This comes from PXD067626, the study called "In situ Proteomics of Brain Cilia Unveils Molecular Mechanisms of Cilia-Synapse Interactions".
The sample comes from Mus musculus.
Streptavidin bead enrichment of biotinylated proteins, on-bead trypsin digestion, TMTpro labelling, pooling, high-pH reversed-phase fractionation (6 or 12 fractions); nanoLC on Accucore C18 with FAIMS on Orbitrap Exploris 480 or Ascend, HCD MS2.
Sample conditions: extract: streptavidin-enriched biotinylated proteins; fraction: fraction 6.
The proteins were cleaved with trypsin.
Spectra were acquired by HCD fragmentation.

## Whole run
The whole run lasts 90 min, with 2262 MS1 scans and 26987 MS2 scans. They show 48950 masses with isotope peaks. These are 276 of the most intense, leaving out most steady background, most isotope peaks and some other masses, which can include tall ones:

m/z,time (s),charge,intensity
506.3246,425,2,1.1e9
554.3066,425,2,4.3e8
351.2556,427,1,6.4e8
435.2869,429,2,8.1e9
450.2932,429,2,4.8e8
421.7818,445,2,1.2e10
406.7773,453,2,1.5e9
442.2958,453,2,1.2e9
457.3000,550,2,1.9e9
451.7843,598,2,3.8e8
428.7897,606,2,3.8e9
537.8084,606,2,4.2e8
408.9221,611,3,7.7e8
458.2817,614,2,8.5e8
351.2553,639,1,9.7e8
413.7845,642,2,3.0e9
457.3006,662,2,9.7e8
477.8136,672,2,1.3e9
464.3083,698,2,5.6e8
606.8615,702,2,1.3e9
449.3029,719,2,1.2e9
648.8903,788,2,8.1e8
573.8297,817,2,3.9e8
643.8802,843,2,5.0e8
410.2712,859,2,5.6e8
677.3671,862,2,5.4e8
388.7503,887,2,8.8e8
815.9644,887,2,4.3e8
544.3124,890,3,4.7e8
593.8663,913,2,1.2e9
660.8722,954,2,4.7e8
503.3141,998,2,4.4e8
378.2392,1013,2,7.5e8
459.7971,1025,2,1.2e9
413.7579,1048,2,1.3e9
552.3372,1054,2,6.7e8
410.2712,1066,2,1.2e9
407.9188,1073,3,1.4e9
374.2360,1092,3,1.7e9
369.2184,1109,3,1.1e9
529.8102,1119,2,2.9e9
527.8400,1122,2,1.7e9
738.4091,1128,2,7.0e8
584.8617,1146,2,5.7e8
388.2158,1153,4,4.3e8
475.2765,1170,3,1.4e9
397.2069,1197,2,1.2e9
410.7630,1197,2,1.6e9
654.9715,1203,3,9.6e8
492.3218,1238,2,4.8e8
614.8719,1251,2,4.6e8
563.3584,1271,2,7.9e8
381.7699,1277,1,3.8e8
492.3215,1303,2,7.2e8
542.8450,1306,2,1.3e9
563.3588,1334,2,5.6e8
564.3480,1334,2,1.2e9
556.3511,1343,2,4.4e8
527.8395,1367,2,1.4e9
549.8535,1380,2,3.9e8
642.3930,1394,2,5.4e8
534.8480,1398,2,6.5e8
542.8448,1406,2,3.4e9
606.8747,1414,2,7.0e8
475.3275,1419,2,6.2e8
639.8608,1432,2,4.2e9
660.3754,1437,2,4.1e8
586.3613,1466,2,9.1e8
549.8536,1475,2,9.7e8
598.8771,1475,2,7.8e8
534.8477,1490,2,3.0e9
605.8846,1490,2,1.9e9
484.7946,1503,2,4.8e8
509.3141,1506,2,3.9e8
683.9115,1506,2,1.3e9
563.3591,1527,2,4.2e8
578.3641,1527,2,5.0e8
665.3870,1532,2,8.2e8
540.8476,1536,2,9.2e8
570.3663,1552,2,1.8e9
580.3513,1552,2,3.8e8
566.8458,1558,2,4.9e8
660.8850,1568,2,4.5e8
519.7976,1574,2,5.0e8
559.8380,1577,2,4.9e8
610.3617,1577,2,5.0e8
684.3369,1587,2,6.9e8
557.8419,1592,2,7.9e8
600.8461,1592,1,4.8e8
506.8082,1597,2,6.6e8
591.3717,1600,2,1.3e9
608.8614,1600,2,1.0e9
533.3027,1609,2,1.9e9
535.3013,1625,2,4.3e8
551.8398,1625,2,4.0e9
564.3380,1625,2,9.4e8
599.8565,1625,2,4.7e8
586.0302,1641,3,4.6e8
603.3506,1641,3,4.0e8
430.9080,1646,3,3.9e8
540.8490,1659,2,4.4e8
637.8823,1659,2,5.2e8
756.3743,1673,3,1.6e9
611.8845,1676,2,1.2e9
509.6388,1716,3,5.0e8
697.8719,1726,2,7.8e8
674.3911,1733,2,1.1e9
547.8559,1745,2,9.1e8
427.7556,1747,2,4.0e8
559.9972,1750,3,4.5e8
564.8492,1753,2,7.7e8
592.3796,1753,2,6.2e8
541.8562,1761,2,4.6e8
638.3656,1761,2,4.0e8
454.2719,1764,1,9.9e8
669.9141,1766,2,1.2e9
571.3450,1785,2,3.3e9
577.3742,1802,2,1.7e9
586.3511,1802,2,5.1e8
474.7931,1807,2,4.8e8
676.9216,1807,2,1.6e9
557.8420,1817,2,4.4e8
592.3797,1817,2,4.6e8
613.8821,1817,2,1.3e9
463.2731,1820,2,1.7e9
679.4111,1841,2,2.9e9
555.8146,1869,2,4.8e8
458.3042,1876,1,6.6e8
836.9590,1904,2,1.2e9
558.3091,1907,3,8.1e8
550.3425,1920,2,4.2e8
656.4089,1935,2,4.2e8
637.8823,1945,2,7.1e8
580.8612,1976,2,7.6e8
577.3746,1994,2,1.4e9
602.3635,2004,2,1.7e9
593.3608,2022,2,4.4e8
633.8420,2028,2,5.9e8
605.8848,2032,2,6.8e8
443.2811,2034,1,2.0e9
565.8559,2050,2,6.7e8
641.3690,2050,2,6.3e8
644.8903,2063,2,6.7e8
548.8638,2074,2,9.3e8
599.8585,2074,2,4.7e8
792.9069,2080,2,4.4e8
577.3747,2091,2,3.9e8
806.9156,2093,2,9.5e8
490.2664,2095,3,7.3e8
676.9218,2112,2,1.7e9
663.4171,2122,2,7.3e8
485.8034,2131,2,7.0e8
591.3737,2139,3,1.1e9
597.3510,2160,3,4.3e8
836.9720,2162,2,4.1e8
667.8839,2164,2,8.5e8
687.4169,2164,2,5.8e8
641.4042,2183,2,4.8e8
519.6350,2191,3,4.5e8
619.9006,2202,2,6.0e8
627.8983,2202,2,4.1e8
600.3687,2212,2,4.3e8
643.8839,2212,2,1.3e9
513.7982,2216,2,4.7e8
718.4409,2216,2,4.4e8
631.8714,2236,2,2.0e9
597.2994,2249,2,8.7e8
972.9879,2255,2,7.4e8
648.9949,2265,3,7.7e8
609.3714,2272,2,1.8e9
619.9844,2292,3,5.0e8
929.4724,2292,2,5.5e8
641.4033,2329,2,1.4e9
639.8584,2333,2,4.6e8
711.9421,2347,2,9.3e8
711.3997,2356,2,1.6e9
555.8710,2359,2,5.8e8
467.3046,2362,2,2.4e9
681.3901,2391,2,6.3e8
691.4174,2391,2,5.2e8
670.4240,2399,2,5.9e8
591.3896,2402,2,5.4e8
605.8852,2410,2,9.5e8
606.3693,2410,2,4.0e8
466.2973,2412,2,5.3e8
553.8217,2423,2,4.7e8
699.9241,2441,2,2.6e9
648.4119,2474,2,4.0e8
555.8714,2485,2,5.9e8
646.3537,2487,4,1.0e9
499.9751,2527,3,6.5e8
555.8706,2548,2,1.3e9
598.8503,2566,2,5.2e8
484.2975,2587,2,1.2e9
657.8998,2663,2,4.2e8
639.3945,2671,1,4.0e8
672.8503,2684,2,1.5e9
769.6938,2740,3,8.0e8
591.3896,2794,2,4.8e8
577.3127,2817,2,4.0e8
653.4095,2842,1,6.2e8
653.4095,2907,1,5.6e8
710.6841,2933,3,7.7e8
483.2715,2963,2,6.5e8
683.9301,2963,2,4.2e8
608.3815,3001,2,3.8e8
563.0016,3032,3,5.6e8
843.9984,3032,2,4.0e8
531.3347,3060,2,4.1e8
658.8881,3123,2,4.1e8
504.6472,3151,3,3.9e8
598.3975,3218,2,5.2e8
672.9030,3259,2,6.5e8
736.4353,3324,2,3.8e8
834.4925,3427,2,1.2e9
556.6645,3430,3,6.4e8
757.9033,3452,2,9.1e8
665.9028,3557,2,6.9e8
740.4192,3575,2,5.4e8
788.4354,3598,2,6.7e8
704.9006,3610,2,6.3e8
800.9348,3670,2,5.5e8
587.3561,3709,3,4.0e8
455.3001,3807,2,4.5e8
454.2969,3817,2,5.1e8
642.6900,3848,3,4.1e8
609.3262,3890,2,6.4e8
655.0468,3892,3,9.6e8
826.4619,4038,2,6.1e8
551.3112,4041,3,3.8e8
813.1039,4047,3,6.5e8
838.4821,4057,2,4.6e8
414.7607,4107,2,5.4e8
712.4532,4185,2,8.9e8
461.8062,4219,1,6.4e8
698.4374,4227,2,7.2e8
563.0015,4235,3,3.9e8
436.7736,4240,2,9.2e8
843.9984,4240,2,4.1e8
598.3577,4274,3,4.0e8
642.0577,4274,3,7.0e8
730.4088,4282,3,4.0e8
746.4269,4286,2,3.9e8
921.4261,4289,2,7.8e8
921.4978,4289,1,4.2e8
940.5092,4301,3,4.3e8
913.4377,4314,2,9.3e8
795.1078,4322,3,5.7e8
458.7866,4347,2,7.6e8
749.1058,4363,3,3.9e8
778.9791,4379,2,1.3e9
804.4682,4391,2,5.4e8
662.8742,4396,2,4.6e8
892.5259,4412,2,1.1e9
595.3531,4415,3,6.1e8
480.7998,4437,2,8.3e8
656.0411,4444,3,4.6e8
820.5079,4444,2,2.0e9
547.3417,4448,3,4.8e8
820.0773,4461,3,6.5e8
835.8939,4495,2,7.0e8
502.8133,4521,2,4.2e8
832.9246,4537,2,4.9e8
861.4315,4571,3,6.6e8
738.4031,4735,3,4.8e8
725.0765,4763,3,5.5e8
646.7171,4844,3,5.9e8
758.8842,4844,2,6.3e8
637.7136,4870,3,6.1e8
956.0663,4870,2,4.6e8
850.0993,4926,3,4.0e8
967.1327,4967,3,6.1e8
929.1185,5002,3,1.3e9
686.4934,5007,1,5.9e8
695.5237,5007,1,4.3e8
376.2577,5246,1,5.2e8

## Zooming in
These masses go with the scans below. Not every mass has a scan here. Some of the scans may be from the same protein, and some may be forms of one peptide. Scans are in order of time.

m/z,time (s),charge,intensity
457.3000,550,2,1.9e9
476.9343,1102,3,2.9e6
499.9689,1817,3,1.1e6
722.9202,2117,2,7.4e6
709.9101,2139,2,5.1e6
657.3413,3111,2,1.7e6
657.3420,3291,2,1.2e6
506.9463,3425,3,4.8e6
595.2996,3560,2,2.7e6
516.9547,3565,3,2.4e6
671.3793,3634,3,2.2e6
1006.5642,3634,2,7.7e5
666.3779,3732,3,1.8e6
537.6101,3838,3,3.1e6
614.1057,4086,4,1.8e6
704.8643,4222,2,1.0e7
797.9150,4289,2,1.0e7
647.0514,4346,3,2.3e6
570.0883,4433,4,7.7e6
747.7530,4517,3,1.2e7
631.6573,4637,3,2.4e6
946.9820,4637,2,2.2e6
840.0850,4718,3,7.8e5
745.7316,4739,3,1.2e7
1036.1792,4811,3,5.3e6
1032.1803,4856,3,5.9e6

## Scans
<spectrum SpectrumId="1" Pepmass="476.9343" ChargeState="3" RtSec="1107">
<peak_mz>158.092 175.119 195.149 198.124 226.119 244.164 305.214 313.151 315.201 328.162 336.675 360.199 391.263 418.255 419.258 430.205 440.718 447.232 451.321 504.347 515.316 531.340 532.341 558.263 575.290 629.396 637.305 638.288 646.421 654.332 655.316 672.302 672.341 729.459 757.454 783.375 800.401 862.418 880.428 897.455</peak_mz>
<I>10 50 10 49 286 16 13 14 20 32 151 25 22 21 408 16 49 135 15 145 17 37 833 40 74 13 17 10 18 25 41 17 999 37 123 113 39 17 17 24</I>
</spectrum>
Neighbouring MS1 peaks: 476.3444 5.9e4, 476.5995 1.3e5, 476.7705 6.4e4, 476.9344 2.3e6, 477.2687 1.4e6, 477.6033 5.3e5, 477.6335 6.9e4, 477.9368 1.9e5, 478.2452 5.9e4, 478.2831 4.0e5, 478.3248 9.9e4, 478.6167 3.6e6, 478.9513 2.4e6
What each peak is:
175.119 y1 +R
360.199 y3 +GQ
447.232 y4 +S
575.290 y5 +Q
672.341 y6 +P
336.675 y6(2+)
800.401 y7 +Q
897.455 y8 +P
419.258 b1 +[TMTpro]-N
532.341 b2 +L
629.396 b3 +P
757.454 b4 +Q
158.092 y1-17
430.205 y4-17
558.263 y5-17
654.332 y6-18
655.316 y6-17
328.162 y6-17(2+)
783.375 y7-17
880.428 y8-17
440.718 y8-17(2+)
515.316 b2-17
391.263 a1
504.347 a2
729.459 a4
198.124 internal PQ-28
226.119 internal PQ
313.151 internal PQS
305.214 whole tag
Top candidate: [TMTpro]-NLPQPQSGQR, secure, 99%

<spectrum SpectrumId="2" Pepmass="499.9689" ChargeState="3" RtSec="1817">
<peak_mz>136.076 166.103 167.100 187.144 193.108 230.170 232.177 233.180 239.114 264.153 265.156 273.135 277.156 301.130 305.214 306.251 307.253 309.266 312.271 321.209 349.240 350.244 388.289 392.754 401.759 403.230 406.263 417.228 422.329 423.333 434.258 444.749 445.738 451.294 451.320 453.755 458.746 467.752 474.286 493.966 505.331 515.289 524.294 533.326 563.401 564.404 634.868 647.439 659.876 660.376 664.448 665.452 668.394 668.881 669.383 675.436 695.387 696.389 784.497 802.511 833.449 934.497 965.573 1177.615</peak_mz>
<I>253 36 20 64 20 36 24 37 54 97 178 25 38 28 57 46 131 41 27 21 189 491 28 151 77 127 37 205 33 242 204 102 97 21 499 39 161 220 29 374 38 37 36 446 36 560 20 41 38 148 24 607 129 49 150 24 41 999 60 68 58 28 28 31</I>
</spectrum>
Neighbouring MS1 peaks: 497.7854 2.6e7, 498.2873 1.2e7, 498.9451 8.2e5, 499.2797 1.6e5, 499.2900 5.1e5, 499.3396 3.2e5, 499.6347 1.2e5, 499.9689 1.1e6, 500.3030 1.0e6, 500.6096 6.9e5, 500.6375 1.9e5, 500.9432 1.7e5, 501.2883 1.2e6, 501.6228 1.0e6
What each peak is:
451.320 y1 +K[TMTpro]
564.404 y2 +L
665.452 y3 +T
802.511 y4 +H
401.759 y4(2+)
965.573 y5 +Y
434.258 b1 +[TMTpro]-E
533.326 b2 +V
696.389 b3 +Y
833.449 b4 +H
417.228 b4(2+)
934.497 b5 +T
467.752 b5(2+)
524.294 b6(2+) +L
647.439 y3-18
784.497 y4-18
392.754 y4-18(2+)
474.286 y5-18(2+)
458.746 b5-18(2+)
515.289 b6-18(2+)
406.263 a1
505.331 a2
668.394 a3
493.966 prec-18(3+)
239.114 internal HT
273.135 internal YH-28
301.130 internal YH
136.076 imm Y
305.214 whole tag
Top candidate: [TMTpro]-EVYHTLK[TMTpro], secure, 99%

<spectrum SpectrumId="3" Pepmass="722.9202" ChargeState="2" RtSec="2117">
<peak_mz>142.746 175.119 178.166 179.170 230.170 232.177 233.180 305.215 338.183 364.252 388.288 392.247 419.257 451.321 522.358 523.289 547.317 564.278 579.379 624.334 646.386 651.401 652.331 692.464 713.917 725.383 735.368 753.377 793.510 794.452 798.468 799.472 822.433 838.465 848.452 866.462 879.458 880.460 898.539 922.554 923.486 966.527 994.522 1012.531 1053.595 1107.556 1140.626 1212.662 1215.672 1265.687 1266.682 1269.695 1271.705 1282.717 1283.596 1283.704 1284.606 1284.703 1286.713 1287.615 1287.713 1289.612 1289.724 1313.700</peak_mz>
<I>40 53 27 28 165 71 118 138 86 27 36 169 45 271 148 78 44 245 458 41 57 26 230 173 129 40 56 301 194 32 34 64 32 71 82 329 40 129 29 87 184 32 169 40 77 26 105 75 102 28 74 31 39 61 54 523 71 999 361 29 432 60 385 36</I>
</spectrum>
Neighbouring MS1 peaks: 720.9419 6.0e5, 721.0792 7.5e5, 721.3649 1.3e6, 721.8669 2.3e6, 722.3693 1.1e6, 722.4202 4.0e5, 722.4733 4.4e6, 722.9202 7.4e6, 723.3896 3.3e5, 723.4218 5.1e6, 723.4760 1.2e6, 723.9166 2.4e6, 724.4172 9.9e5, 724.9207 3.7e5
What each peak is:
451.321 y1 +K[TMTpro]
522.358 y2 +A
579.379 y3 +G
692.464 y4 +I
793.510 y5 +T
922.554 y6 +E
1053.595 y7 +M
392.247 b1 +[TMTpro]-S
523.289 b2 +M
652.331 b3 +E
753.377 b4 +T
866.462 b5 +I
923.486 b6 +G
994.522 b7 +A
735.368 b4-18
848.452 b5-18
364.252 a1
624.334 a3
725.383 a4
838.465 a5
966.527 a7
713.917 prec-18(2+)
305.215 whole tag
Top candidate: [TMTpro]-SMETIGAK[TMTpro], secure, 99%

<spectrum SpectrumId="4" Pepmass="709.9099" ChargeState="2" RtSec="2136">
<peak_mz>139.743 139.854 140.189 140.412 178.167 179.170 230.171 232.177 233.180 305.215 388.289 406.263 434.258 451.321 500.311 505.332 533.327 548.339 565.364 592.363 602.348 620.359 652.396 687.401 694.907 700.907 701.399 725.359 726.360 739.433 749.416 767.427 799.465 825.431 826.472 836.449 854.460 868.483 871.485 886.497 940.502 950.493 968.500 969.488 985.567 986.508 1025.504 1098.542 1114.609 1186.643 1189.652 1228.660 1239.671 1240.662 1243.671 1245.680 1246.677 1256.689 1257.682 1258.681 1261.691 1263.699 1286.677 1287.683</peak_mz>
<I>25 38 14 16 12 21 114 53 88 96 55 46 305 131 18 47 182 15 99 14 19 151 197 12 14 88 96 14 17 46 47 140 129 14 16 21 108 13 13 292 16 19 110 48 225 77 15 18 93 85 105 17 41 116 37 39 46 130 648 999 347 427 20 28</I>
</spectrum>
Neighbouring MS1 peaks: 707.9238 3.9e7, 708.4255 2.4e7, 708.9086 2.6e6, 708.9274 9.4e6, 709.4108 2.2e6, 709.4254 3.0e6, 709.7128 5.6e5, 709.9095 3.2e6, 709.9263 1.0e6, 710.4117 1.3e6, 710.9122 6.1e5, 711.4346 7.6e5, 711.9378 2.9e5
What each peak is:
451.321 y1 +K[TMTpro]
565.364 y2 +N
652.396 y3 +S
799.465 y4 +F
886.497 y5 +S
985.567 y6 +V
434.258 b1 +[TMTpro]-E
533.327 b2 +V
620.359 b3 +S
767.427 b4 +F
854.460 b5 +S
968.500 b6 +N
548.339 y2-17
868.483 y5-18
602.348 b3-18
749.416 b4-18
836.449 b5-18
950.493 b6-18
406.263 a1
505.332 a2
592.363 a3
739.433 a4
940.502 a6
700.907 prec-18(2+)
701.399 prec-17(2+)
305.215 whole tag
Top candidate: [TMTpro]-EVSFSNK[TMTpro], secure, 99%

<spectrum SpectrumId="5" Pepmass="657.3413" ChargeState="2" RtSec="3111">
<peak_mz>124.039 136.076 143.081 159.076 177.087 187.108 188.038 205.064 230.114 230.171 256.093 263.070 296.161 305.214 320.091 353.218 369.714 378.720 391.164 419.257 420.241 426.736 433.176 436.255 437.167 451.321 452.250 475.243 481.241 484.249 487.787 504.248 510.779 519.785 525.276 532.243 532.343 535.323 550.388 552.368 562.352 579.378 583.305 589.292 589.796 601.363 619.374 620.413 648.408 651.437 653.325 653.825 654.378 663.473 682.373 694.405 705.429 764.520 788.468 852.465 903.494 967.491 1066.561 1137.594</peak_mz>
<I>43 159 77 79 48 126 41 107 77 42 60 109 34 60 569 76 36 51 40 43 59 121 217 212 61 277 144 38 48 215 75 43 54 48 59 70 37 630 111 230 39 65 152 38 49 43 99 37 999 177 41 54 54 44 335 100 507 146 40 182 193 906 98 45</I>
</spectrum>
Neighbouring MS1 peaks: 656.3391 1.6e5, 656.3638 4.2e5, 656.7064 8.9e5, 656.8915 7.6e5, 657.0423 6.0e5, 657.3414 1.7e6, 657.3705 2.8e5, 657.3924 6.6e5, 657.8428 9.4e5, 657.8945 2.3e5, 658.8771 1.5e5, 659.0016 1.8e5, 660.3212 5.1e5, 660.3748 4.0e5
What each peak is:
177.087 y2 +AS
436.255 b1 +[TMTpro]-M
535.323 b2 +V
648.408 b3 +I
705.429 b4 +G
852.465 b5 +M[Oxidation]
967.491 b6 +D
1066.561 b7 +V
1137.594 b8 +A
159.076 y2-18
230.114 y3-18
788.468 b5-64
903.494 b6-64
620.413 a3
143.081 internal AA
205.064 internal GM[Oxidation]
263.070 internal M[Oxidation]D
320.091 internal GM[Oxidation]D
433.176 internal IGM[Oxidation]D
305.214 whole tag
Top candidate: [TMTpro]-MVIGM[Oxidation]DVAAS, secure, 99%

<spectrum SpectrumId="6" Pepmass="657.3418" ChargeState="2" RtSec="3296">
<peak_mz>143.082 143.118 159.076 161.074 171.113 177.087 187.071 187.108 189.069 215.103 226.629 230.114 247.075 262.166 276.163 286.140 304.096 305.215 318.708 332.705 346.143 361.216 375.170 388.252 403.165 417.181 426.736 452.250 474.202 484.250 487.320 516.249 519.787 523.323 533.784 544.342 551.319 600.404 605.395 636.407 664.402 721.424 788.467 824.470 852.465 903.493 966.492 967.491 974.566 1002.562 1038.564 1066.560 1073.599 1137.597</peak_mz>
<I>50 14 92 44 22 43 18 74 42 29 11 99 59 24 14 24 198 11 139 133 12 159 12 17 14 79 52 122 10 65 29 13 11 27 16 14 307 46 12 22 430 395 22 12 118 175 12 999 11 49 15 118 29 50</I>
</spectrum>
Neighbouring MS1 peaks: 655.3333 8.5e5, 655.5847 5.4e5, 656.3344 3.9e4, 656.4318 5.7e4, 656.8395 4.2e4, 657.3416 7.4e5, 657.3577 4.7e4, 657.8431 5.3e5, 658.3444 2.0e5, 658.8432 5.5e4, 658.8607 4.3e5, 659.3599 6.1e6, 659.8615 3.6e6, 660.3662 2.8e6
The same precursor as scan 5, but 3 min later. A modification may sit on another residue here, which would move the fragments between the two sites. Recurring here: that scan's b5, b6, b7, b8 and y2.
What each peak is:
177.087 y2 +AS
452.250 b1 +[TMTpro]-M[Oxidation]
551.319 b2 +V
664.402 b3 +I
721.424 b4 +G
852.465 b5 +M
967.491 b6 +D
1066.560 b7 +V
1137.597 b8 +A
159.076 y2-18
230.114 y3-18
487.320 b2-64
600.404 b3-64
788.467 b5-64
903.493 b6-64
1002.562 b7-64
1073.599 b8-64
523.323 a2
636.407 a3
824.470 a5
1038.564 a7
143.082 internal AA
143.118 internal IG-28
161.074 internal GM-28
171.113 internal IG
187.108 internal DV-28
189.069 internal GM
215.103 internal DV
247.075 internal MD
286.140 internal DVA
304.096 internal GMD
346.143 internal MDV
403.165 internal GMDV
417.181 internal IGMD
305.215 whole tag
Top candidate: [TMTpro]-M[Oxidation]VIGMDVAAS, secure, 99%

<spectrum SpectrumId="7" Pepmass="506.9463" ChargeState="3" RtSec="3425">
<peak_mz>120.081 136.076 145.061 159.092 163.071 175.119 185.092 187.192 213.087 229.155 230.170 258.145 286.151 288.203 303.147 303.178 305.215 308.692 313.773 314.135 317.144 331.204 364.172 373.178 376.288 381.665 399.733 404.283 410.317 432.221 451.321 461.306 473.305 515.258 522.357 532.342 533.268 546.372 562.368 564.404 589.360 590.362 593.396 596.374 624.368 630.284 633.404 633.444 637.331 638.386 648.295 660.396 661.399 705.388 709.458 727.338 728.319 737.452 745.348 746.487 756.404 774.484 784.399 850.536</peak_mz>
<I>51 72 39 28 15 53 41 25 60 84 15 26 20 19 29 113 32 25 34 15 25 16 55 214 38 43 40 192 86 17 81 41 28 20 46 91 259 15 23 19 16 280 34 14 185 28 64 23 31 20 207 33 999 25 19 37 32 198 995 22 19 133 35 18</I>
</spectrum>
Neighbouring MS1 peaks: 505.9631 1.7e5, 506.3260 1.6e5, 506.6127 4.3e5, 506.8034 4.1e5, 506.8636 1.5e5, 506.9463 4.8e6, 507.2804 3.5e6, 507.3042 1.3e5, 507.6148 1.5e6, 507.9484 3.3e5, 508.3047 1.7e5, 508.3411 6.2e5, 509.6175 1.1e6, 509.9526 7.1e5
What each peak is:
175.119 y1 +R
303.178 y2 +Q
432.221 y3 +E
533.268 y4 +T
648.295 y5 +D
745.348 y6 +P
373.178 y6(2+)
404.283 b1 +[TMTpro]-V
590.362 b2 +W
661.399 b3 +A
774.484 b4 +I
286.151 y2-17
515.258 y4-18
630.284 y5-18
727.338 y6-18
728.319 y6-17
364.172 y6-18(2+)
376.288 a1
562.368 a2
633.404 a3
746.487 a4
185.092 internal PD-28
213.087 internal PD
314.135 internal PDT
159.092 imm W
305.215 whole tag
Top candidate: [TMTpro]-VWAIPDTEQR, secure, 99%

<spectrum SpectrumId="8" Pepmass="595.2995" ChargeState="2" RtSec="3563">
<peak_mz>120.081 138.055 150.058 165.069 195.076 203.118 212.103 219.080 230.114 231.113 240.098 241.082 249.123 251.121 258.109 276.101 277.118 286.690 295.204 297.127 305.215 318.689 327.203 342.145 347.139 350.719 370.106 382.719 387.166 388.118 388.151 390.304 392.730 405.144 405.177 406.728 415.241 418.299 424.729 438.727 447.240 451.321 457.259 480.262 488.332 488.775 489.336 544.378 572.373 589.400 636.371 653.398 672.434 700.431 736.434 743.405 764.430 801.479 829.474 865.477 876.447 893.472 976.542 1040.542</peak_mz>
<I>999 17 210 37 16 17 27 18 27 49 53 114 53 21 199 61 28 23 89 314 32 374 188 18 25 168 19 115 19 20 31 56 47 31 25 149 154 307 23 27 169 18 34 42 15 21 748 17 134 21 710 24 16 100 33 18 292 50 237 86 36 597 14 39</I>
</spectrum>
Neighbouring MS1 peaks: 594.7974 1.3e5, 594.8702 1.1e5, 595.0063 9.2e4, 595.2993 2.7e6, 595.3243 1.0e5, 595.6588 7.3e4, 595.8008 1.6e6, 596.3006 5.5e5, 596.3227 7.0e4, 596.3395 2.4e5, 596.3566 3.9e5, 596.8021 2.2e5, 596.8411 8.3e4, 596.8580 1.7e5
What each peak is:
150.058 y1 +M
297.127 y2 +F
418.299 b1 +[TMTpro]-L
489.336 b2 +A
636.371 b3 +M[Oxidation]
764.430 b4 +Q
893.472 b5 +E
1040.542 b6 +F
572.373 b3-64
700.431 b4-64
829.474 b5-64
876.447 b5-17
976.542 b6-64
390.304 a1
736.434 a4
865.477 a5
219.080 internal AM[Oxidation]
230.114 internal QE-28
240.098 internal QE-18
249.123 internal EF-28
258.109 internal QE
276.101 internal M[Oxidation]Q
277.118 internal EF
347.139 internal AM[Oxidation]Q
387.166 internal QEF-18
405.144 internal M[Oxidation]QE
405.177 internal QEF
120.081 imm F
305.215 whole tag
Top candidate: [TMTpro]-LAM[Oxidation]QEFM, secure, 99%

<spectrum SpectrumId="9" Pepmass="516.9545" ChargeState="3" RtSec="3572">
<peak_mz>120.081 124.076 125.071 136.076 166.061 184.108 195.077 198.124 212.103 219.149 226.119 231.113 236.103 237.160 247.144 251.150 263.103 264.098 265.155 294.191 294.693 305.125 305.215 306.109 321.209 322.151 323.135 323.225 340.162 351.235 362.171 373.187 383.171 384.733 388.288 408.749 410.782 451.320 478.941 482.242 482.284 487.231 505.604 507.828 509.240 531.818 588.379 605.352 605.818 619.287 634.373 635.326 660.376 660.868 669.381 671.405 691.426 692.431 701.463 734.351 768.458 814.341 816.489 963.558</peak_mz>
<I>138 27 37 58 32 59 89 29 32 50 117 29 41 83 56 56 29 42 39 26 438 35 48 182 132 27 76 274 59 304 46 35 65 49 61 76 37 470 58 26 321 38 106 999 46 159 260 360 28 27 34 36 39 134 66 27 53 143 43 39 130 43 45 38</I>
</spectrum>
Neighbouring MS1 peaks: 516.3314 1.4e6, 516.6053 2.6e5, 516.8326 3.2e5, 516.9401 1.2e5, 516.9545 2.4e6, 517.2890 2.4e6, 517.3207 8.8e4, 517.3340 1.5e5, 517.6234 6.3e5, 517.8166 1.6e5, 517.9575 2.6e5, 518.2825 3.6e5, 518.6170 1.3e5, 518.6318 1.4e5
What each peak is:
451.320 y1 +K[TMTpro]
588.379 y2 +H
294.693 y2(2+)
701.463 y3 +I
351.235 y3(2+)
816.489 y4 +D
408.749 y4(2+)
963.558 y5 +F
482.284 y5(2+)
531.818 y6(2+) +V
605.352 y7(2+) +F
669.381 y8(2+) +Q
478.941 y9(3+) +P
212.103 b2 +NP
340.162 b3 +Q
487.231 b4 +F
660.376 y8-18(2+)
660.868 y8-17(2+)
195.077 b2-17
322.151 b3-18
323.135 b3-17
184.108 a2
198.124 internal PQ-28
219.149 internal FV-28
226.119 internal PQ
247.144 internal FV
251.150 internal IH
263.103 internal FD
362.171 internal VFD
373.187 internal PQF
509.240 internal FVFD
734.351 internal PQFVFD
120.081 imm F
305.215 whole tag
Top candidate: NPQFVFDIHK[TMTpro], secure, 99%

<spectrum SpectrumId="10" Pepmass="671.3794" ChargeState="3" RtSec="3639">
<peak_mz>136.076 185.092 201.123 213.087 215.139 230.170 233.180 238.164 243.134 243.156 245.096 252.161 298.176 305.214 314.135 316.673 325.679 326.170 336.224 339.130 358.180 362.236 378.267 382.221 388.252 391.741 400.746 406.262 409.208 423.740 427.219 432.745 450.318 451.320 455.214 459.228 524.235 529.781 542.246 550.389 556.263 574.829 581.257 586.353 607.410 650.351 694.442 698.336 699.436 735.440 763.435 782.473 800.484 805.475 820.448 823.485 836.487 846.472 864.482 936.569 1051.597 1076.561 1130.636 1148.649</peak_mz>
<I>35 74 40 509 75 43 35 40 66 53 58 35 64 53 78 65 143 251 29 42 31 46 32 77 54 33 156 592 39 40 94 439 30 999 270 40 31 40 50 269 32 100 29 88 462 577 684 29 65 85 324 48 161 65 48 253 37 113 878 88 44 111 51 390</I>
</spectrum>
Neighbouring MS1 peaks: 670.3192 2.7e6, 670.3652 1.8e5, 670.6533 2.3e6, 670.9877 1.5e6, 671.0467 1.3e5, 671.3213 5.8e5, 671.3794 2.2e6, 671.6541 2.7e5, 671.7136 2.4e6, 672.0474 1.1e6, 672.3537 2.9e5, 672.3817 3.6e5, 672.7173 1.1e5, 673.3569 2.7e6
What each peak is:
451.320 y1 +K[TMTpro]
550.389 y2 +V
607.410 y3 +G
694.442 y4 +S
823.485 y5 +E
936.569 y6 +L
1051.597 y7 +D
1148.649 y8 +P
574.829 y8(2+)
406.262 b1 +[TMTpro]-T
650.351 b3 +PM[Oxidation]
763.435 b4 +I
864.482 b5 +T
1076.561 b7 +PD
805.475 y5-18
1130.636 y8-18
586.353 b3-64
699.436 b4-64
800.484 b5-64
846.472 b5-18
378.267 a1
735.440 a4
836.487 a5
185.092 internal PD-28
213.087 internal PD
215.139 internal IT
243.134 internal LE
245.096 internal PM[Oxidation]
314.135 internal TPD
326.170 internal PDL
358.180 internal PM[Oxidation]I
427.219 internal ITPD
455.214 internal PDLE
459.228 internal PM[Oxidation]IT
542.246 internal PDLES
305.214 whole tag
Top candidate: [TMTpro]-TPM[Oxidation]ITPDLESGVK[TMTpro], secure, 99%

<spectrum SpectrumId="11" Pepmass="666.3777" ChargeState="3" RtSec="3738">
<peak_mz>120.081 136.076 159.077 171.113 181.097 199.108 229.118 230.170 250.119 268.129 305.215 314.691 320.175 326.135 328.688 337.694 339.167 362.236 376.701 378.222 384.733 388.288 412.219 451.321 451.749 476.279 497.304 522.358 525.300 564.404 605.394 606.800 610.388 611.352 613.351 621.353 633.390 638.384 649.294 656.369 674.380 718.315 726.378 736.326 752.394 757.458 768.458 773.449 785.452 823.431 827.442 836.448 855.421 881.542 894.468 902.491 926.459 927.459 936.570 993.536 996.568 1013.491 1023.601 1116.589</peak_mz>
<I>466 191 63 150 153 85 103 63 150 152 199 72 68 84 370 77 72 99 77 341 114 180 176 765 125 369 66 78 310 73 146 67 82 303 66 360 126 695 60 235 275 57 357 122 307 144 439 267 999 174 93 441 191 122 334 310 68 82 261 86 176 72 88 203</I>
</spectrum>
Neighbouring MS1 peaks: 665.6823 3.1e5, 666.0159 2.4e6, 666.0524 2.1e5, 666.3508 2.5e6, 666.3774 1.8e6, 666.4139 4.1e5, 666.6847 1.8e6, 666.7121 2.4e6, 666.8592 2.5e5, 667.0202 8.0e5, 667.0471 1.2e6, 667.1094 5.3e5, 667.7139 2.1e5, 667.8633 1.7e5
What each peak is:
451.321 y1 +K[TMTpro]
522.358 y2 +A
605.394 y3 +T[Dehydrated]
768.458 y4 +Y
384.733 y4(2+)
881.542 y5 +L
996.568 y6 +D
362.236 b1 +[TMTpro]-G
476.279 b2 +N
674.380 b4 +PT
773.449 b5 +V
902.491 b6 +E
1116.589 b8 +VD
656.369 b4-18
412.219 internal NPTV
136.076 imm Y
305.215 whole tag
Top candidate: [TMTpro]-GNPTVEVDLYT[Dehydrated]AK[TMTpro], probable, 90%

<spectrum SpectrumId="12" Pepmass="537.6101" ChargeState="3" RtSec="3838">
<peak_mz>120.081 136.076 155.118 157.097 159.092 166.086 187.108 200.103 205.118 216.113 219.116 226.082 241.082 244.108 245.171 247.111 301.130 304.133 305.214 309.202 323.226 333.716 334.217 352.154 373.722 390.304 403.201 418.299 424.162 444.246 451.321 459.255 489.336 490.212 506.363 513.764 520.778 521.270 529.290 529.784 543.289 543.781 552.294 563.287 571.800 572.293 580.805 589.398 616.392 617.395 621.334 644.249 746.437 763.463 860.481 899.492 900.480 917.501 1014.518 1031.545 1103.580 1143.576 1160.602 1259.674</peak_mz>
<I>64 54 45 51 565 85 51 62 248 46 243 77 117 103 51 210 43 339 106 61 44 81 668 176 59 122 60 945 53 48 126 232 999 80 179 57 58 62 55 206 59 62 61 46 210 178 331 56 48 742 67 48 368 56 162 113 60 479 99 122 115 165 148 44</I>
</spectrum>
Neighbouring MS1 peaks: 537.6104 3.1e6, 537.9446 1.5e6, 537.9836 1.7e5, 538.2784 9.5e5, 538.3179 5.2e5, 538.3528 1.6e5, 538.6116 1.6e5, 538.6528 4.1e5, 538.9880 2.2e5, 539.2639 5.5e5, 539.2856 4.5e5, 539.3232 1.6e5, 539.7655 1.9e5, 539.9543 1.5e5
What each peak is:
205.118 y2 +VS
352.154 y3 +M[Oxidation]
418.299 b1 +[TMTpro]-L
489.336 b2 +A
617.395 b3 +Q
746.437 b4 +E
860.481 b5 +N
917.501 b6 +G
1103.580 b7 +W
1160.602 b8 +G
1259.674 b9 +V
187.108 y2-18
444.246 y5-64
899.492 b6-18
900.480 b6-17
1143.576 b8-17
390.304 a1
589.398 a3
157.097 internal GV
200.103 internal AQ
216.113 internal GW-28
219.116 internal VM[Oxidation]-28
244.108 internal GW
247.111 internal VM[Oxidation]
301.130 internal GWG
304.133 internal GVM[Oxidation]
403.201 internal GVM[Oxidation]V
490.212 internal WGVM[Oxidation]
159.092 imm W
305.214 whole tag
Top candidate: [TMTpro]-LAQENGWGVM[Oxidation]VS, secure, 99%

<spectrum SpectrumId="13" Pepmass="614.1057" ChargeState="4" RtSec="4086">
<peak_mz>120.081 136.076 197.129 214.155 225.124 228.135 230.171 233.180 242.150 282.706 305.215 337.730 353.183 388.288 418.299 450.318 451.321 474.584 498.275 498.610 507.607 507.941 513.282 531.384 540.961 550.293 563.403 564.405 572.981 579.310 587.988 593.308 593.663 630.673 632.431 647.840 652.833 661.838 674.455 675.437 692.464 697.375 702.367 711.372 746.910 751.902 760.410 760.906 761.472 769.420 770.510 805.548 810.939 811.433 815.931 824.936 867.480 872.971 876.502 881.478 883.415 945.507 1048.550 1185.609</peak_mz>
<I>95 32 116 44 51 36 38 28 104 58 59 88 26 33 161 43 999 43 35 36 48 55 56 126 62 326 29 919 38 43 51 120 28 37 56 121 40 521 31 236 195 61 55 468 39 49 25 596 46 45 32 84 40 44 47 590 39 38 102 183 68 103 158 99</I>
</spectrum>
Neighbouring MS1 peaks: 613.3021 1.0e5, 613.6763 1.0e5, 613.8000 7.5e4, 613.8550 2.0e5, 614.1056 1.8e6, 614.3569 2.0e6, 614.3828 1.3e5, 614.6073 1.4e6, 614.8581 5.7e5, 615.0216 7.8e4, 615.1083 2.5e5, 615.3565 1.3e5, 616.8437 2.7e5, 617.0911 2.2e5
What each peak is:
451.321 y1 +K[TMTpro]
564.405 y2 +L
282.706 y2(2+)
692.464 y3 +Q
805.548 y4 +L
418.299 b1 +[TMTpro]-I
531.384 b2 +I
632.431 b3 +T
761.472 b4 +E
876.502 b5 +N[Deamidated]
1048.550 b7 +GD
1185.609 b8 +H
593.308 b8(2+)
661.838 b9(2+) +H
711.372 b10(2+) +V
474.584 b10(3+)
760.906 b11(2+) +V
507.607 b11(3+)
824.936 b12(2+) +Q
550.293 b12(3+)
881.478 b13(2+) +L
587.988 b13(3+)
945.507 b14(2+) +Q
630.673 b14(3+)
674.455 y3-18
675.437 y3-17
652.833 b9-18(2+)
702.367 b10-18(2+)
751.902 b11-18(2+)
815.931 b12-18(2+)
872.971 b13-17(2+)
214.155 internal QL-28
228.135 internal VQ
242.150 internal QL
305.215 whole tag
507.941 b11(3+)+i
Top candidate: [TMTpro]-IITEN[Deamidated]GDHHVVQLQLK[TMTpro], secure, 99%

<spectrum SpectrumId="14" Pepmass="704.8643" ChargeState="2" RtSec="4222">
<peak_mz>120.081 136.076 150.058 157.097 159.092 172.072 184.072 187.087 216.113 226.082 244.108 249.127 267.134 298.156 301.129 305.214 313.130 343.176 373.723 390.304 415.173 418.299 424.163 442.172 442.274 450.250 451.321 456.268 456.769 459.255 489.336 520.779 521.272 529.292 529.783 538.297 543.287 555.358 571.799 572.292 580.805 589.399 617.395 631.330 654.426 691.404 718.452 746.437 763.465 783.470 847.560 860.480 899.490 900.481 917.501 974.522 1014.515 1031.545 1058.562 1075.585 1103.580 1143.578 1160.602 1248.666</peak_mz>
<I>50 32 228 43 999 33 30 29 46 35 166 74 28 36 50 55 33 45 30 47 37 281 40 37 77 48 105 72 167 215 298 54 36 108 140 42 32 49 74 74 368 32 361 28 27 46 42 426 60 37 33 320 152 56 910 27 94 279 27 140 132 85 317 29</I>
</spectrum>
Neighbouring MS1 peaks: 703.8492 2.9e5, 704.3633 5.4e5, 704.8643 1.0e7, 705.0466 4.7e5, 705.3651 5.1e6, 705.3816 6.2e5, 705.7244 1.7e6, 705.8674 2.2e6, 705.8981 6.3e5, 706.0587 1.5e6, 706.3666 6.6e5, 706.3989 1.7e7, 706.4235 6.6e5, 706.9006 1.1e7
Relative to scan 12, this peptide measures about 202.09 Da lighter. Recurring here: that scan's b1, b2, b3, b4, b5, b6, b7 and b8. Moved by the same mass: scan 12's y3 to 150.058 (y1 here).
What each peak is:
150.058 y1 +M
249.127 y2 +V
418.299 b1 +[TMTpro]-L
489.336 b2 +A
617.395 b3 +Q
746.437 b4 +E
860.480 b5 +N
917.501 b6 +G
1103.580 b7 +W
1160.602 b8 +G
899.490 b6-18
900.481 b6-17
1143.578 b8-17
390.304 a1
589.399 a3
1075.585 a7
157.097 internal GV
172.072 internal NG
216.113 internal GW-28
244.108 internal GW
301.129 internal GWG
343.176 internal WGV
415.173 internal NGWG
159.092 imm W
305.214 whole tag
Top candidate: [TMTpro]-LAQENGWGVM, secure, 99%

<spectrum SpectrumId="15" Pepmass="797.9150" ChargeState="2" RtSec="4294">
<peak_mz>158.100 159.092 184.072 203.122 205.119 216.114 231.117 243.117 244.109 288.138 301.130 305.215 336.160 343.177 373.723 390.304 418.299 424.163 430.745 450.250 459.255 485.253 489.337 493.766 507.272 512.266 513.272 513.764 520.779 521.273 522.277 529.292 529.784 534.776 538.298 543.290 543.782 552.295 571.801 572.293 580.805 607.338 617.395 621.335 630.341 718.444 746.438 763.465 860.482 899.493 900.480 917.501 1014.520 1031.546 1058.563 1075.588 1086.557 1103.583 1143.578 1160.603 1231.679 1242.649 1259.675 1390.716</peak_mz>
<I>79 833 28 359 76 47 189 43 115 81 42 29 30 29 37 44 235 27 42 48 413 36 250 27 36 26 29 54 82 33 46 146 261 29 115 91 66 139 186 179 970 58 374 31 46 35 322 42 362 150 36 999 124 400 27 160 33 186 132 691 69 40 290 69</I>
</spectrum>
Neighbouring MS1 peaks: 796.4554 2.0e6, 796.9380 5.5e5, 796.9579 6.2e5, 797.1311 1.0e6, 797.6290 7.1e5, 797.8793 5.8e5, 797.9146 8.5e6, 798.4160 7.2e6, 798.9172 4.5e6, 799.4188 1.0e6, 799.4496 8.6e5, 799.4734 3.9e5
Compared with scan 12, the neutral mass is about 15.99 Da lighter. Shared peaks include that scan's b3, b4, b5, b6, b7, b8, b9 and y2. Shifted by that mass: that scan's y3 to 336.160.
What each peak is:
205.119 y2 +VS
336.160 y3 +M
418.299 b1 +[TMTpro]-L
489.337 b2 +A
617.395 b3 +Q
746.438 b4 +E
860.482 b5 +N
917.501 b6 +G
1103.583 b7 +W
1160.603 b8 +G
1259.675 b9 +V
1390.716 b10 +M
899.493 b6-18
900.480 b6-17
1086.557 b7-17
1143.578 b8-17
1242.649 b9-17
390.304 a1
718.444 a4
1075.588 a7
1231.679 a9
203.122 internal VM-28
216.114 internal GW-28
231.117 internal VM
244.109 internal GW
288.138 internal GVM
301.130 internal GWG
343.177 internal WGV
159.092 imm W
305.215 whole tag
Top candidate: [TMTpro]-LAQENGWGVMVS, secure, 99%

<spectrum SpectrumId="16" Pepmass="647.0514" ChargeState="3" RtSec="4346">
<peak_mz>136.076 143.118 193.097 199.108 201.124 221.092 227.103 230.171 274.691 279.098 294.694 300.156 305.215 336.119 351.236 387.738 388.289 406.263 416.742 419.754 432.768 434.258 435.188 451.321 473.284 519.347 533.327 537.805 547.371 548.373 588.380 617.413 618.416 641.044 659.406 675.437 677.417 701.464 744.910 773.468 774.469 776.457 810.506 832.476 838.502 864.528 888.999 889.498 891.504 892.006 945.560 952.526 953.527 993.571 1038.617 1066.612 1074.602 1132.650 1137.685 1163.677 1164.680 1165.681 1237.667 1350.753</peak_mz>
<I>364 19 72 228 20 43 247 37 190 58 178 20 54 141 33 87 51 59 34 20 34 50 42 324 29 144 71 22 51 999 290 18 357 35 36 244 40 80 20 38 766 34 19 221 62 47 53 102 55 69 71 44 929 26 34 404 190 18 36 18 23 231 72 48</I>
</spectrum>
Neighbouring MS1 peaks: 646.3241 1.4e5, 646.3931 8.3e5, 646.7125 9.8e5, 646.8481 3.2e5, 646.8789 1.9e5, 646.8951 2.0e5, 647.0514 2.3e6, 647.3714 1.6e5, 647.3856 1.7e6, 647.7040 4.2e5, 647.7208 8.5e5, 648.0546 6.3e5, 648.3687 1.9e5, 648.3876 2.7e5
What each peak is:
451.321 y1 +K[TMTpro]
548.373 y2 +P
274.691 y2(2+)
677.417 y3 +E
774.469 y4 +P
387.738 y4(2+)
406.263 b1 +[TMTpro]-T
519.347 b2 +L
618.416 b3 +V
675.437 b4 +G
838.502 b5 +Y
953.527 b6 +D
1066.612 b7 +L
1165.681 b8 +V
659.406 y3-18
810.506 a5
1038.617 a7
1137.685 a8
641.044 prec-18(3+)
193.097 internal GY-28
199.108 internal PE-28
221.092 internal GY
227.103 internal PE
279.098 internal YD
336.119 internal GYD
435.188 internal VGYD
136.076 imm Y
305.215 whole tag
Top candidate: [TMTpro]-TLVGYDLVPEPK[TMTpro], secure, 99%

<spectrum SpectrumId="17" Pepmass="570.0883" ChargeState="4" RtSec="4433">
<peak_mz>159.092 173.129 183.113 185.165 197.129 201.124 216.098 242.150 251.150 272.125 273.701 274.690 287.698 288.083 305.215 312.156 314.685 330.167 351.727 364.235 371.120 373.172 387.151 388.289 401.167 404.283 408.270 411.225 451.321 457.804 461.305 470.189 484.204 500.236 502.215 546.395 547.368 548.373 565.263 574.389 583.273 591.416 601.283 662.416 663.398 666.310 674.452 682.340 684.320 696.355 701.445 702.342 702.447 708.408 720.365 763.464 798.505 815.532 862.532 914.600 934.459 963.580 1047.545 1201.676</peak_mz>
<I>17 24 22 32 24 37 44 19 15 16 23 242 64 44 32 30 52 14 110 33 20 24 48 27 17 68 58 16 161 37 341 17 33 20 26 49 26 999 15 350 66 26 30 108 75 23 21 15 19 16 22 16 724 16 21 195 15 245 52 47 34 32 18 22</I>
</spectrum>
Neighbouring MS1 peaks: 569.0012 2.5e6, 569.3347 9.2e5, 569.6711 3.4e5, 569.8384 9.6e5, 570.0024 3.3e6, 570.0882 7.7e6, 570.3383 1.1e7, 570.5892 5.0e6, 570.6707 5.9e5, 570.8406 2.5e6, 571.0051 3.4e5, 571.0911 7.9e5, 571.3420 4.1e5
What each peak is:
451.321 y1 +K[TMTpro]
548.373 y2 +P
274.690 y2(2+)
662.416 y3 +N
763.464 y4 +T
862.532 y5 +V
963.580 y6 +T
404.283 b1 +[TMTpro]-V
461.305 b2 +G
574.389 b3 +I
702.447 b4 +Q
815.532 b5 +I
914.600 b6 +V
1201.676 b9 +GDD
798.505 b5-17
546.395 a3
674.452 a4
173.129 internal TV-28
183.113 internal TV-18
201.124 internal TV
216.098 internal TN
242.150 internal IQ
272.125 internal VGD
288.083 internal GDD
312.156 internal DLT-18
330.167 internal DLT
387.151 internal VGDD
401.167 internal GDDL
305.215 whole tag
Top candidate: [TMTpro]-VGIQIVGDDLTVTNPK[TMTpro], secure, 99%

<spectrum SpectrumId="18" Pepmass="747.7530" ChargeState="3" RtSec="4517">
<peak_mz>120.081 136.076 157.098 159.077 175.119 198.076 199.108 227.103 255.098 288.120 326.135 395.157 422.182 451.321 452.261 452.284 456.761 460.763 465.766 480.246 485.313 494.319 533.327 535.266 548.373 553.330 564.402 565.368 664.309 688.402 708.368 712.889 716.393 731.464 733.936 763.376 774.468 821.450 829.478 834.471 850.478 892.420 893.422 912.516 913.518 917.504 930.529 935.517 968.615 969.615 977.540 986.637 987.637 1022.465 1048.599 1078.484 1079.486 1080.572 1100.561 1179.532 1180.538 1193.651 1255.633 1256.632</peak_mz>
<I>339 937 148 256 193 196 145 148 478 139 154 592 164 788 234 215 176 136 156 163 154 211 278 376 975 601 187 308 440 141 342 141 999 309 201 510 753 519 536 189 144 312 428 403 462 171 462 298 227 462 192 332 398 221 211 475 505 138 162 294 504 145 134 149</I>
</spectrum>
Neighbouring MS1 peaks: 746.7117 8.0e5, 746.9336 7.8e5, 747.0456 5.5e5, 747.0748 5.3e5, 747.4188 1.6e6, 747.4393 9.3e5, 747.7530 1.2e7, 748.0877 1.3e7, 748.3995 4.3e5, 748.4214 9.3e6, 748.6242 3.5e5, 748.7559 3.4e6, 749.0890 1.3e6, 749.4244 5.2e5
Against scan 16, the neutral mass is about 302.10 Da heavier. Recurring here: that scan's y1, y2 and y4. Shifted by that mass: scan 16's b1 to 708.368 (b4 here), b2 to 821.450 (b5 here), b4 to 977.540 (b7 here), b6 to 1255.633 (b9 here).
What each peak is:
451.321 y1 +K[TMTpro]
548.373 y2 +P
774.468 y4 +PE
708.368 b4
821.450 b5 +L
977.540 b7 +VG
1255.633 b9 +YD
968.615 y6-18
136.076 imm Y
1256.632 b9+i
Top candidate: [TMTpro]-GMNTLVGYDLVPEPK[TMTpro], secure, 99%

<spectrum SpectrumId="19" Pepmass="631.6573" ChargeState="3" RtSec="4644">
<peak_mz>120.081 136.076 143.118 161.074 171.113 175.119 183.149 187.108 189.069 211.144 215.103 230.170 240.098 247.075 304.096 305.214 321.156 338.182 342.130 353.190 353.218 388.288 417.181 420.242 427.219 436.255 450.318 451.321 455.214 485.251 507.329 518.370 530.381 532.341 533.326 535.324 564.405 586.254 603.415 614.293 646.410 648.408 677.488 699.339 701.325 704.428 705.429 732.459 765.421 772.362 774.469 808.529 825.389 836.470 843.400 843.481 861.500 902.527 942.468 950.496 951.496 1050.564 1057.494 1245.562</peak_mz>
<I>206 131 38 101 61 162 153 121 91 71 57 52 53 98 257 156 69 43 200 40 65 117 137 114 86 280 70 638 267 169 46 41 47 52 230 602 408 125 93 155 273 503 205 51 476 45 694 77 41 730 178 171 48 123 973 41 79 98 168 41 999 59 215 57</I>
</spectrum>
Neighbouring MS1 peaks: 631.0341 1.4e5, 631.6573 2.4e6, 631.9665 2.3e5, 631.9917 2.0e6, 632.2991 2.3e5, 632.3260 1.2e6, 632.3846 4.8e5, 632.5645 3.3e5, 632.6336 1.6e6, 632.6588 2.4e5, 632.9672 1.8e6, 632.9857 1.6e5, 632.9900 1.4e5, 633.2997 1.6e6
Relative to scan 5, this peptide measures about 579.28 Da heavier. Recurring here: scan 5's b1, b2, b3 and b4.
What each peak is:
175.119 y1 +R
338.182 y2 +Y
485.251 y3 +F
614.293 y4 +E
701.325 y5 +S
772.362 y6 +A
843.400 y7 +A
942.468 y8 +V
1057.494 y9 +D
1245.562 y11 +GM
436.255 b1 +[TMTpro]-M
535.324 b2 +V
648.408 b3 +I
705.429 b4 +G
836.470 b5 +M
951.496 b6 +D
1050.564 b7 +V
321.156 y2-17
825.389 y7-18
586.254 y10-17(2+)
507.329 a2
143.118 internal IG-28
161.074 internal GM-28
171.113 internal IG
187.108 internal DV-28
189.069 internal GM
215.103 internal DV
247.075 internal MD
304.096 internal GMD
417.181 internal IGMD
120.081 imm F
136.076 imm Y
305.214 whole tag
Top candidate: [TMTpro]-MVIGMDVAASEFYR, secure, 99%

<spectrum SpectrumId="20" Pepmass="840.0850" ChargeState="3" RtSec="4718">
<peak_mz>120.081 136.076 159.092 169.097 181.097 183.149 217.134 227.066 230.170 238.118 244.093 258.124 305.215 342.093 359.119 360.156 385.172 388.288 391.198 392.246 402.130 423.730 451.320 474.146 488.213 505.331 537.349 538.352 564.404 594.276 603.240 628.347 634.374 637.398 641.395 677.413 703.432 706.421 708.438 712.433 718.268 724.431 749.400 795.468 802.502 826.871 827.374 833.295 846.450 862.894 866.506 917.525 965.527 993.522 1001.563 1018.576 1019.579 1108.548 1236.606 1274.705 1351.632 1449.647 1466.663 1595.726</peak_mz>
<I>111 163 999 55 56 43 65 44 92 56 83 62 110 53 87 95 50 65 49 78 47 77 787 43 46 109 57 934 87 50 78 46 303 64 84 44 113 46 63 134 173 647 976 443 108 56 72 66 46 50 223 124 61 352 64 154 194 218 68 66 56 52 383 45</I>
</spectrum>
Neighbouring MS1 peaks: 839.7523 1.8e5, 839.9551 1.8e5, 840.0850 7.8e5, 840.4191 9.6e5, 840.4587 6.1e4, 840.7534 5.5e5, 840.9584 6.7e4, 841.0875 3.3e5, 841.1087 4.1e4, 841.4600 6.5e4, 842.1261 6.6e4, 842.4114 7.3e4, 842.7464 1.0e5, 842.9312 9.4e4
What each peak is:
451.320 y1 +K[TMTpro]
538.352 y2 +S
724.431 y3 +W
795.468 y4 +A
866.506 y5 +A
392.246 b1 +[TMTpro]-S
505.331 b2 +I
634.374 b3 +E
749.400 b4 +D
846.450 b5 +P
993.522 b6 +F
1108.548 b7 +D
1236.606 b8 +Q
1351.632 b9 +D
1466.663 b10 +D
706.421 y3-18
1449.647 b10-17
965.527 a6
244.093 internal DQ
258.124 internal WA
359.119 internal DQD
360.156 internal DPF
474.146 internal DQDD
488.213 internal PFDQ
603.240 internal PFDQD
718.268 internal PFDQDD
120.081 imm F
159.092 imm W
305.215 whole tag
Top candidate: [TMTpro]-SIEDPFDQDDWAAWSK[TMTpro], secure, 99%

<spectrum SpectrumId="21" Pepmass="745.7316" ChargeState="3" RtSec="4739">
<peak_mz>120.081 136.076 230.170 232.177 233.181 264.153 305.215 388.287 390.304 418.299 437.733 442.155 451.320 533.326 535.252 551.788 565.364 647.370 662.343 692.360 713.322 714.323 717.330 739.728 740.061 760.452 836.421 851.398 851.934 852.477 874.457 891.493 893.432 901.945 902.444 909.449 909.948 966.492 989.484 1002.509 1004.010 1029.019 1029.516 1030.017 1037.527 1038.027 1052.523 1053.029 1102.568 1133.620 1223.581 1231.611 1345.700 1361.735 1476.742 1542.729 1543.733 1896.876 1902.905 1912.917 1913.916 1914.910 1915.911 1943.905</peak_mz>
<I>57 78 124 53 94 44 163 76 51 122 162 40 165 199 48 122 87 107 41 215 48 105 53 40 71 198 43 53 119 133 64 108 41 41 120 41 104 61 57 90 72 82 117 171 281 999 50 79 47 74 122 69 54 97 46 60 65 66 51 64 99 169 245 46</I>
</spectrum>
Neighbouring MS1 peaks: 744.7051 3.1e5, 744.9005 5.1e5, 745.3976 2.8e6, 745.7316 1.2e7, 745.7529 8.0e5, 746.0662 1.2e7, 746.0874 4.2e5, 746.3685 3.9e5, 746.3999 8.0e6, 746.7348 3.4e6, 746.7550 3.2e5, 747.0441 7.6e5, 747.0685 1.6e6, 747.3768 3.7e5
What each peak is:
451.320 y1 +K[TMTpro]
565.364 y2 +N
874.457 y5 +GTE[Cation:Na]
437.733 y5(2+)
989.484 y6 +D
1102.568 y7 +L
551.788 y7(2+)
1231.611 y8 +E
851.934 y12(2+)
909.449 y13(2+) +D
418.299 b1 +[TMTpro]-L
533.326 b2 +D
647.370 b3 +N
760.452 b4 +L
891.493 b5 +M
1133.620 b7 +LE
1361.735 b9 +LD
390.304 a1
739.728 prec-18(3+)
740.061 prec-17(3+)
305.215 whole tag
Top candidate: [TMTpro]-LDNLMLELDGTENK[TMTpro] + a sodium ion in place of a proton (+21.982 Da) (site open), probable, 90%

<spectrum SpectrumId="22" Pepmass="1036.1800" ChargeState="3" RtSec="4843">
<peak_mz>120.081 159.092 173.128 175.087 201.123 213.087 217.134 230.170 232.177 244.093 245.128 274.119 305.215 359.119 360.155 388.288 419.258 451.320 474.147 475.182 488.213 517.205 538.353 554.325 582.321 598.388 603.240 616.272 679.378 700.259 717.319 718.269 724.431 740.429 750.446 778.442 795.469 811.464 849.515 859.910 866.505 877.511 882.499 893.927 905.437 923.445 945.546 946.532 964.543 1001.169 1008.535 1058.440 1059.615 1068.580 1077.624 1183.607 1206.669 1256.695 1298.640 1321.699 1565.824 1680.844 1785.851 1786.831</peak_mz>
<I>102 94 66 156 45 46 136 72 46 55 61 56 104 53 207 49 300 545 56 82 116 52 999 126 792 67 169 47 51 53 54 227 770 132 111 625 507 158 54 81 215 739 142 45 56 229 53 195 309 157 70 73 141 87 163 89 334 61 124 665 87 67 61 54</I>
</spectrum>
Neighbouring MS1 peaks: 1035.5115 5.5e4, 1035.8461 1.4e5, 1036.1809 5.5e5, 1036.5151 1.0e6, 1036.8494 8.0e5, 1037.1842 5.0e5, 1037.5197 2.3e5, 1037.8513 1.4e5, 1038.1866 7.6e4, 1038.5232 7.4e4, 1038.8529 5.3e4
Compared with scan 20, the neutral mass is about 588.28 Da heavier. Shared peaks include that scan's y1, y2, y3, y4 and y5.
What each peak is:
451.320 y1 +K[TMTpro]
538.353 y2 +S
724.431 y3 +W
795.469 y4 +A
866.505 y5 +A
1068.580 y6 +W[Oxidation]
1183.607 y7 +D
1298.640 y8 +D
1785.851 y12
419.258 b1 +[TMTpro]-N
582.321 b2 +Y
679.378 b3 +P
778.442 b4 +V
877.511 b5 +V
964.543 b6 +S
1077.624 b7 +I
1206.669 b8 +E
1321.699 b9 +D
1565.824 b11 +PF
1680.844 b12 +D
946.532 b6-18
1059.615 b7-18
554.325 a2
750.446 a4
849.515 a5
173.128 internal SI-28
201.123 internal SI
213.087 internal DP
217.134 internal PF-28
244.093 internal DQ
245.128 internal PF
274.119 internal W[Oxidation]A
359.119 internal DQD
360.155 internal DPF
474.147 internal DQDD
475.182 internal DPFD
488.213 internal PFDQ
603.240 internal PFDQD
718.269 internal PFDQDD
120.081 imm F
159.092 imm W
305.215 whole tag
Top candidate: [TMTpro]-NYPVVSIEDPFDQDDW[Oxidation]AAWSK[TMTpro], uncertain, 60%; alternatively [TMTpro]-NYPVVSIEDPFDQDDWAAW[Oxidation]SK[TMTpro], outside chance, 10%
The site of the modification is ambiguous.

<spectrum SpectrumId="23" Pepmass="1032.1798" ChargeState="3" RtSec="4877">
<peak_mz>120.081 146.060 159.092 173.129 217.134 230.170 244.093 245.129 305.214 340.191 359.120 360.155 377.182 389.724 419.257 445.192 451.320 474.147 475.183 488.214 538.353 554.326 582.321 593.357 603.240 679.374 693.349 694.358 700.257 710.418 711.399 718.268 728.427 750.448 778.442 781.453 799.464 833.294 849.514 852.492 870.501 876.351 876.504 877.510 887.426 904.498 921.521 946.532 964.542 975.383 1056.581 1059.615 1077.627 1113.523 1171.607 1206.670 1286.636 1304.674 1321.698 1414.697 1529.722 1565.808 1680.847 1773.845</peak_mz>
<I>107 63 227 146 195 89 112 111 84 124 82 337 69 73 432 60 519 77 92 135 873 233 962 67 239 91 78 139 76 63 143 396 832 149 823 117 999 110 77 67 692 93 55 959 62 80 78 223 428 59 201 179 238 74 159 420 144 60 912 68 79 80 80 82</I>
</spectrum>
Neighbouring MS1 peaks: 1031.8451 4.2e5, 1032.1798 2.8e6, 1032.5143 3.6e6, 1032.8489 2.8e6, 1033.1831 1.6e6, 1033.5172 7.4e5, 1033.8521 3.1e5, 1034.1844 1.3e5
What each peak is:
451.320 y1 +K[TMTpro]
538.353 y2 +S
728.427 y3 +W[Trp->Kynurenin]
799.464 y4 +A
870.501 y5 +A
1056.581 y6 +W
1171.607 y7 +D
1286.636 y8 +D
1414.697 y9 +Q
1529.722 y10 +D
1773.845 y12 +PF
887.426 y12(2+)
419.257 b1 +[TMTpro]-N
582.321 b2 +Y
679.374 b3 +P
778.442 b4 +V
877.510 b5 +V
964.542 b6 +S
1077.627 b7 +I
1206.670 b8 +E
1321.698 b9 +D
1565.808 b11 +PF
1680.847 b12 +D
710.418 y3-18
711.399 y3-17
781.453 y4-18
852.492 y5-18
946.532 b6-18
1059.615 b7-18
1304.674 b9-17
554.326 a2
750.448 a4
849.514 a5
217.134 internal PF-28
244.093 internal DQ
245.129 internal PF
359.120 internal DQD
360.155 internal DPF
445.192 internal SIED
474.147 internal DQDD
475.183 internal DPFD
488.214 internal PFDQ
603.240 internal PFDQD
718.268 internal PFDQDD
120.081 imm F
159.092 imm W
305.214 whole tag
Top candidate: [TMTpro]-NYPVVSIEDPFDQDDWAAW[Trp->Kynurenin]SK[TMTpro], probable, 90%

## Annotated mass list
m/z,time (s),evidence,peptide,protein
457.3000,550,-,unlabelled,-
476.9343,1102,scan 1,[TMTpro]-NLPQPQSGQR,Plxna4 (or a close relative)
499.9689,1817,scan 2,[TMTpro]-EVYHTLK[TMTpro],Eno2
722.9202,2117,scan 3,[TMTpro]-SMETIGAK[TMTpro],Exoc7
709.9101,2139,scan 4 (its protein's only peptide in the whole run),[TMTpro]-EVSFSNK[TMTpro],Vps51 (rests on one peptide)
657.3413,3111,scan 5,[TMTpro]-MVIGM[Oxidation]DVAAS,Eno2
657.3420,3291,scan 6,[TMTpro]-M[Oxidation]VIGMDVAAS,Eno2
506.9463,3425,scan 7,[TMTpro]-VWAIPDTEQR,Exoc7
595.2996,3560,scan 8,[TMTpro]-LAM[Oxidation]QEFM,Eno2 (or a close relative)
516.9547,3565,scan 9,NPQFVFDIHK[TMTpro],Plxna4 (or a close relative)
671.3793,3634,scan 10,[TMTpro]-TPM[Oxidation]ITPDLESGVK[TMTpro],Plxna4
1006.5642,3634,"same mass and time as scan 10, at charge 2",[TMTpro]-TPM[Oxidation]ITPDLESGVK[TMTpro],Plxna4
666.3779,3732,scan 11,[TMTpro]-GNPTVEVDLYT[Dehydrated]AK[TMTpro],Eno2 (or a close relative)
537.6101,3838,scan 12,[TMTpro]-LAQENGWGVM[Oxidation]VS,Eno2
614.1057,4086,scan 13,[TMTpro]-IITEN[Deamidated]GDHHVVQLQLK[TMTpro],Plxna4
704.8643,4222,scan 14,[TMTpro]-LAQENGWGVM,Eno2
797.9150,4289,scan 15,[TMTpro]-LAQENGWGVMVS,Eno2
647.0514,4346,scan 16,[TMTpro]-TLVGYDLVPEPK[TMTpro],Cox5a
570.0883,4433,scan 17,[TMTpro]-VGIQIVGDDLTVTNPK[TMTpro],Eno2
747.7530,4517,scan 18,[TMTpro]-GMNTLVGYDLVPEPK[TMTpro],Cox5a
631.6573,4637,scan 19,[TMTpro]-MVIGMDVAASEFYR,Eno2
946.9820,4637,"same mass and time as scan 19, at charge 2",[TMTpro]-MVIGMDVAASEFYR,Eno2
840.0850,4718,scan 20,[TMTpro]-SIEDPFDQDDWAAWSK[TMTpro],Eno2
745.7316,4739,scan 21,[TMTpro]-LDNLMLELDGTENK[TMTpro] with a sodium ion in place of a proton (+21.982 Da) (unlocalised),Eno2
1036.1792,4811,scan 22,[TMTpro]-NYPVVSIEDPFDQDDW[Oxidation]AAWSK[TMTpro] (uncertain),"Eno2, if the peptide is right"
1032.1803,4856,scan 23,[TMTpro]-NYPVVSIEDPFDQDDWAAW[Trp->Kynurenin]SK[TMTpro],Eno2

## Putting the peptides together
- Scans 1, 9, 10 and 13: 4 peptides of Plexin-A4 (Plxna4, Q80UG2). These scans cover residues 622-637, 725-734, 1637-1649 and 1753-1762 of its 1893 residues. 2 of the peptides could also come from a close relative.
- Scans 2, 5, 6, 8, 11, 12, 14, 15, 17, 19, 20, 21 and 23: 11 peptides of Gamma-enolase (Eno2, P17183). These scans cover residues 16-28, 90-103, 163-169, 187-193, 240-253, 286-306, 311-326 and 359-370 of its 434 residues. 2 of the peptides could also come from a close relative. Scan 22 may belong here too.
- Scans 3 and 7: 2 peptides of Exocyst complex component 7 (Exoc7, O35250). These scans cover residues 416-423 and 634-643 of its 697 residues.
- Scans 16 and 18: 2 peptides of Cytochrome c oxidase subunit 5A, mitochondrial (Cox5a, P12787). These scans cover residues 69-83 of its 146 residues.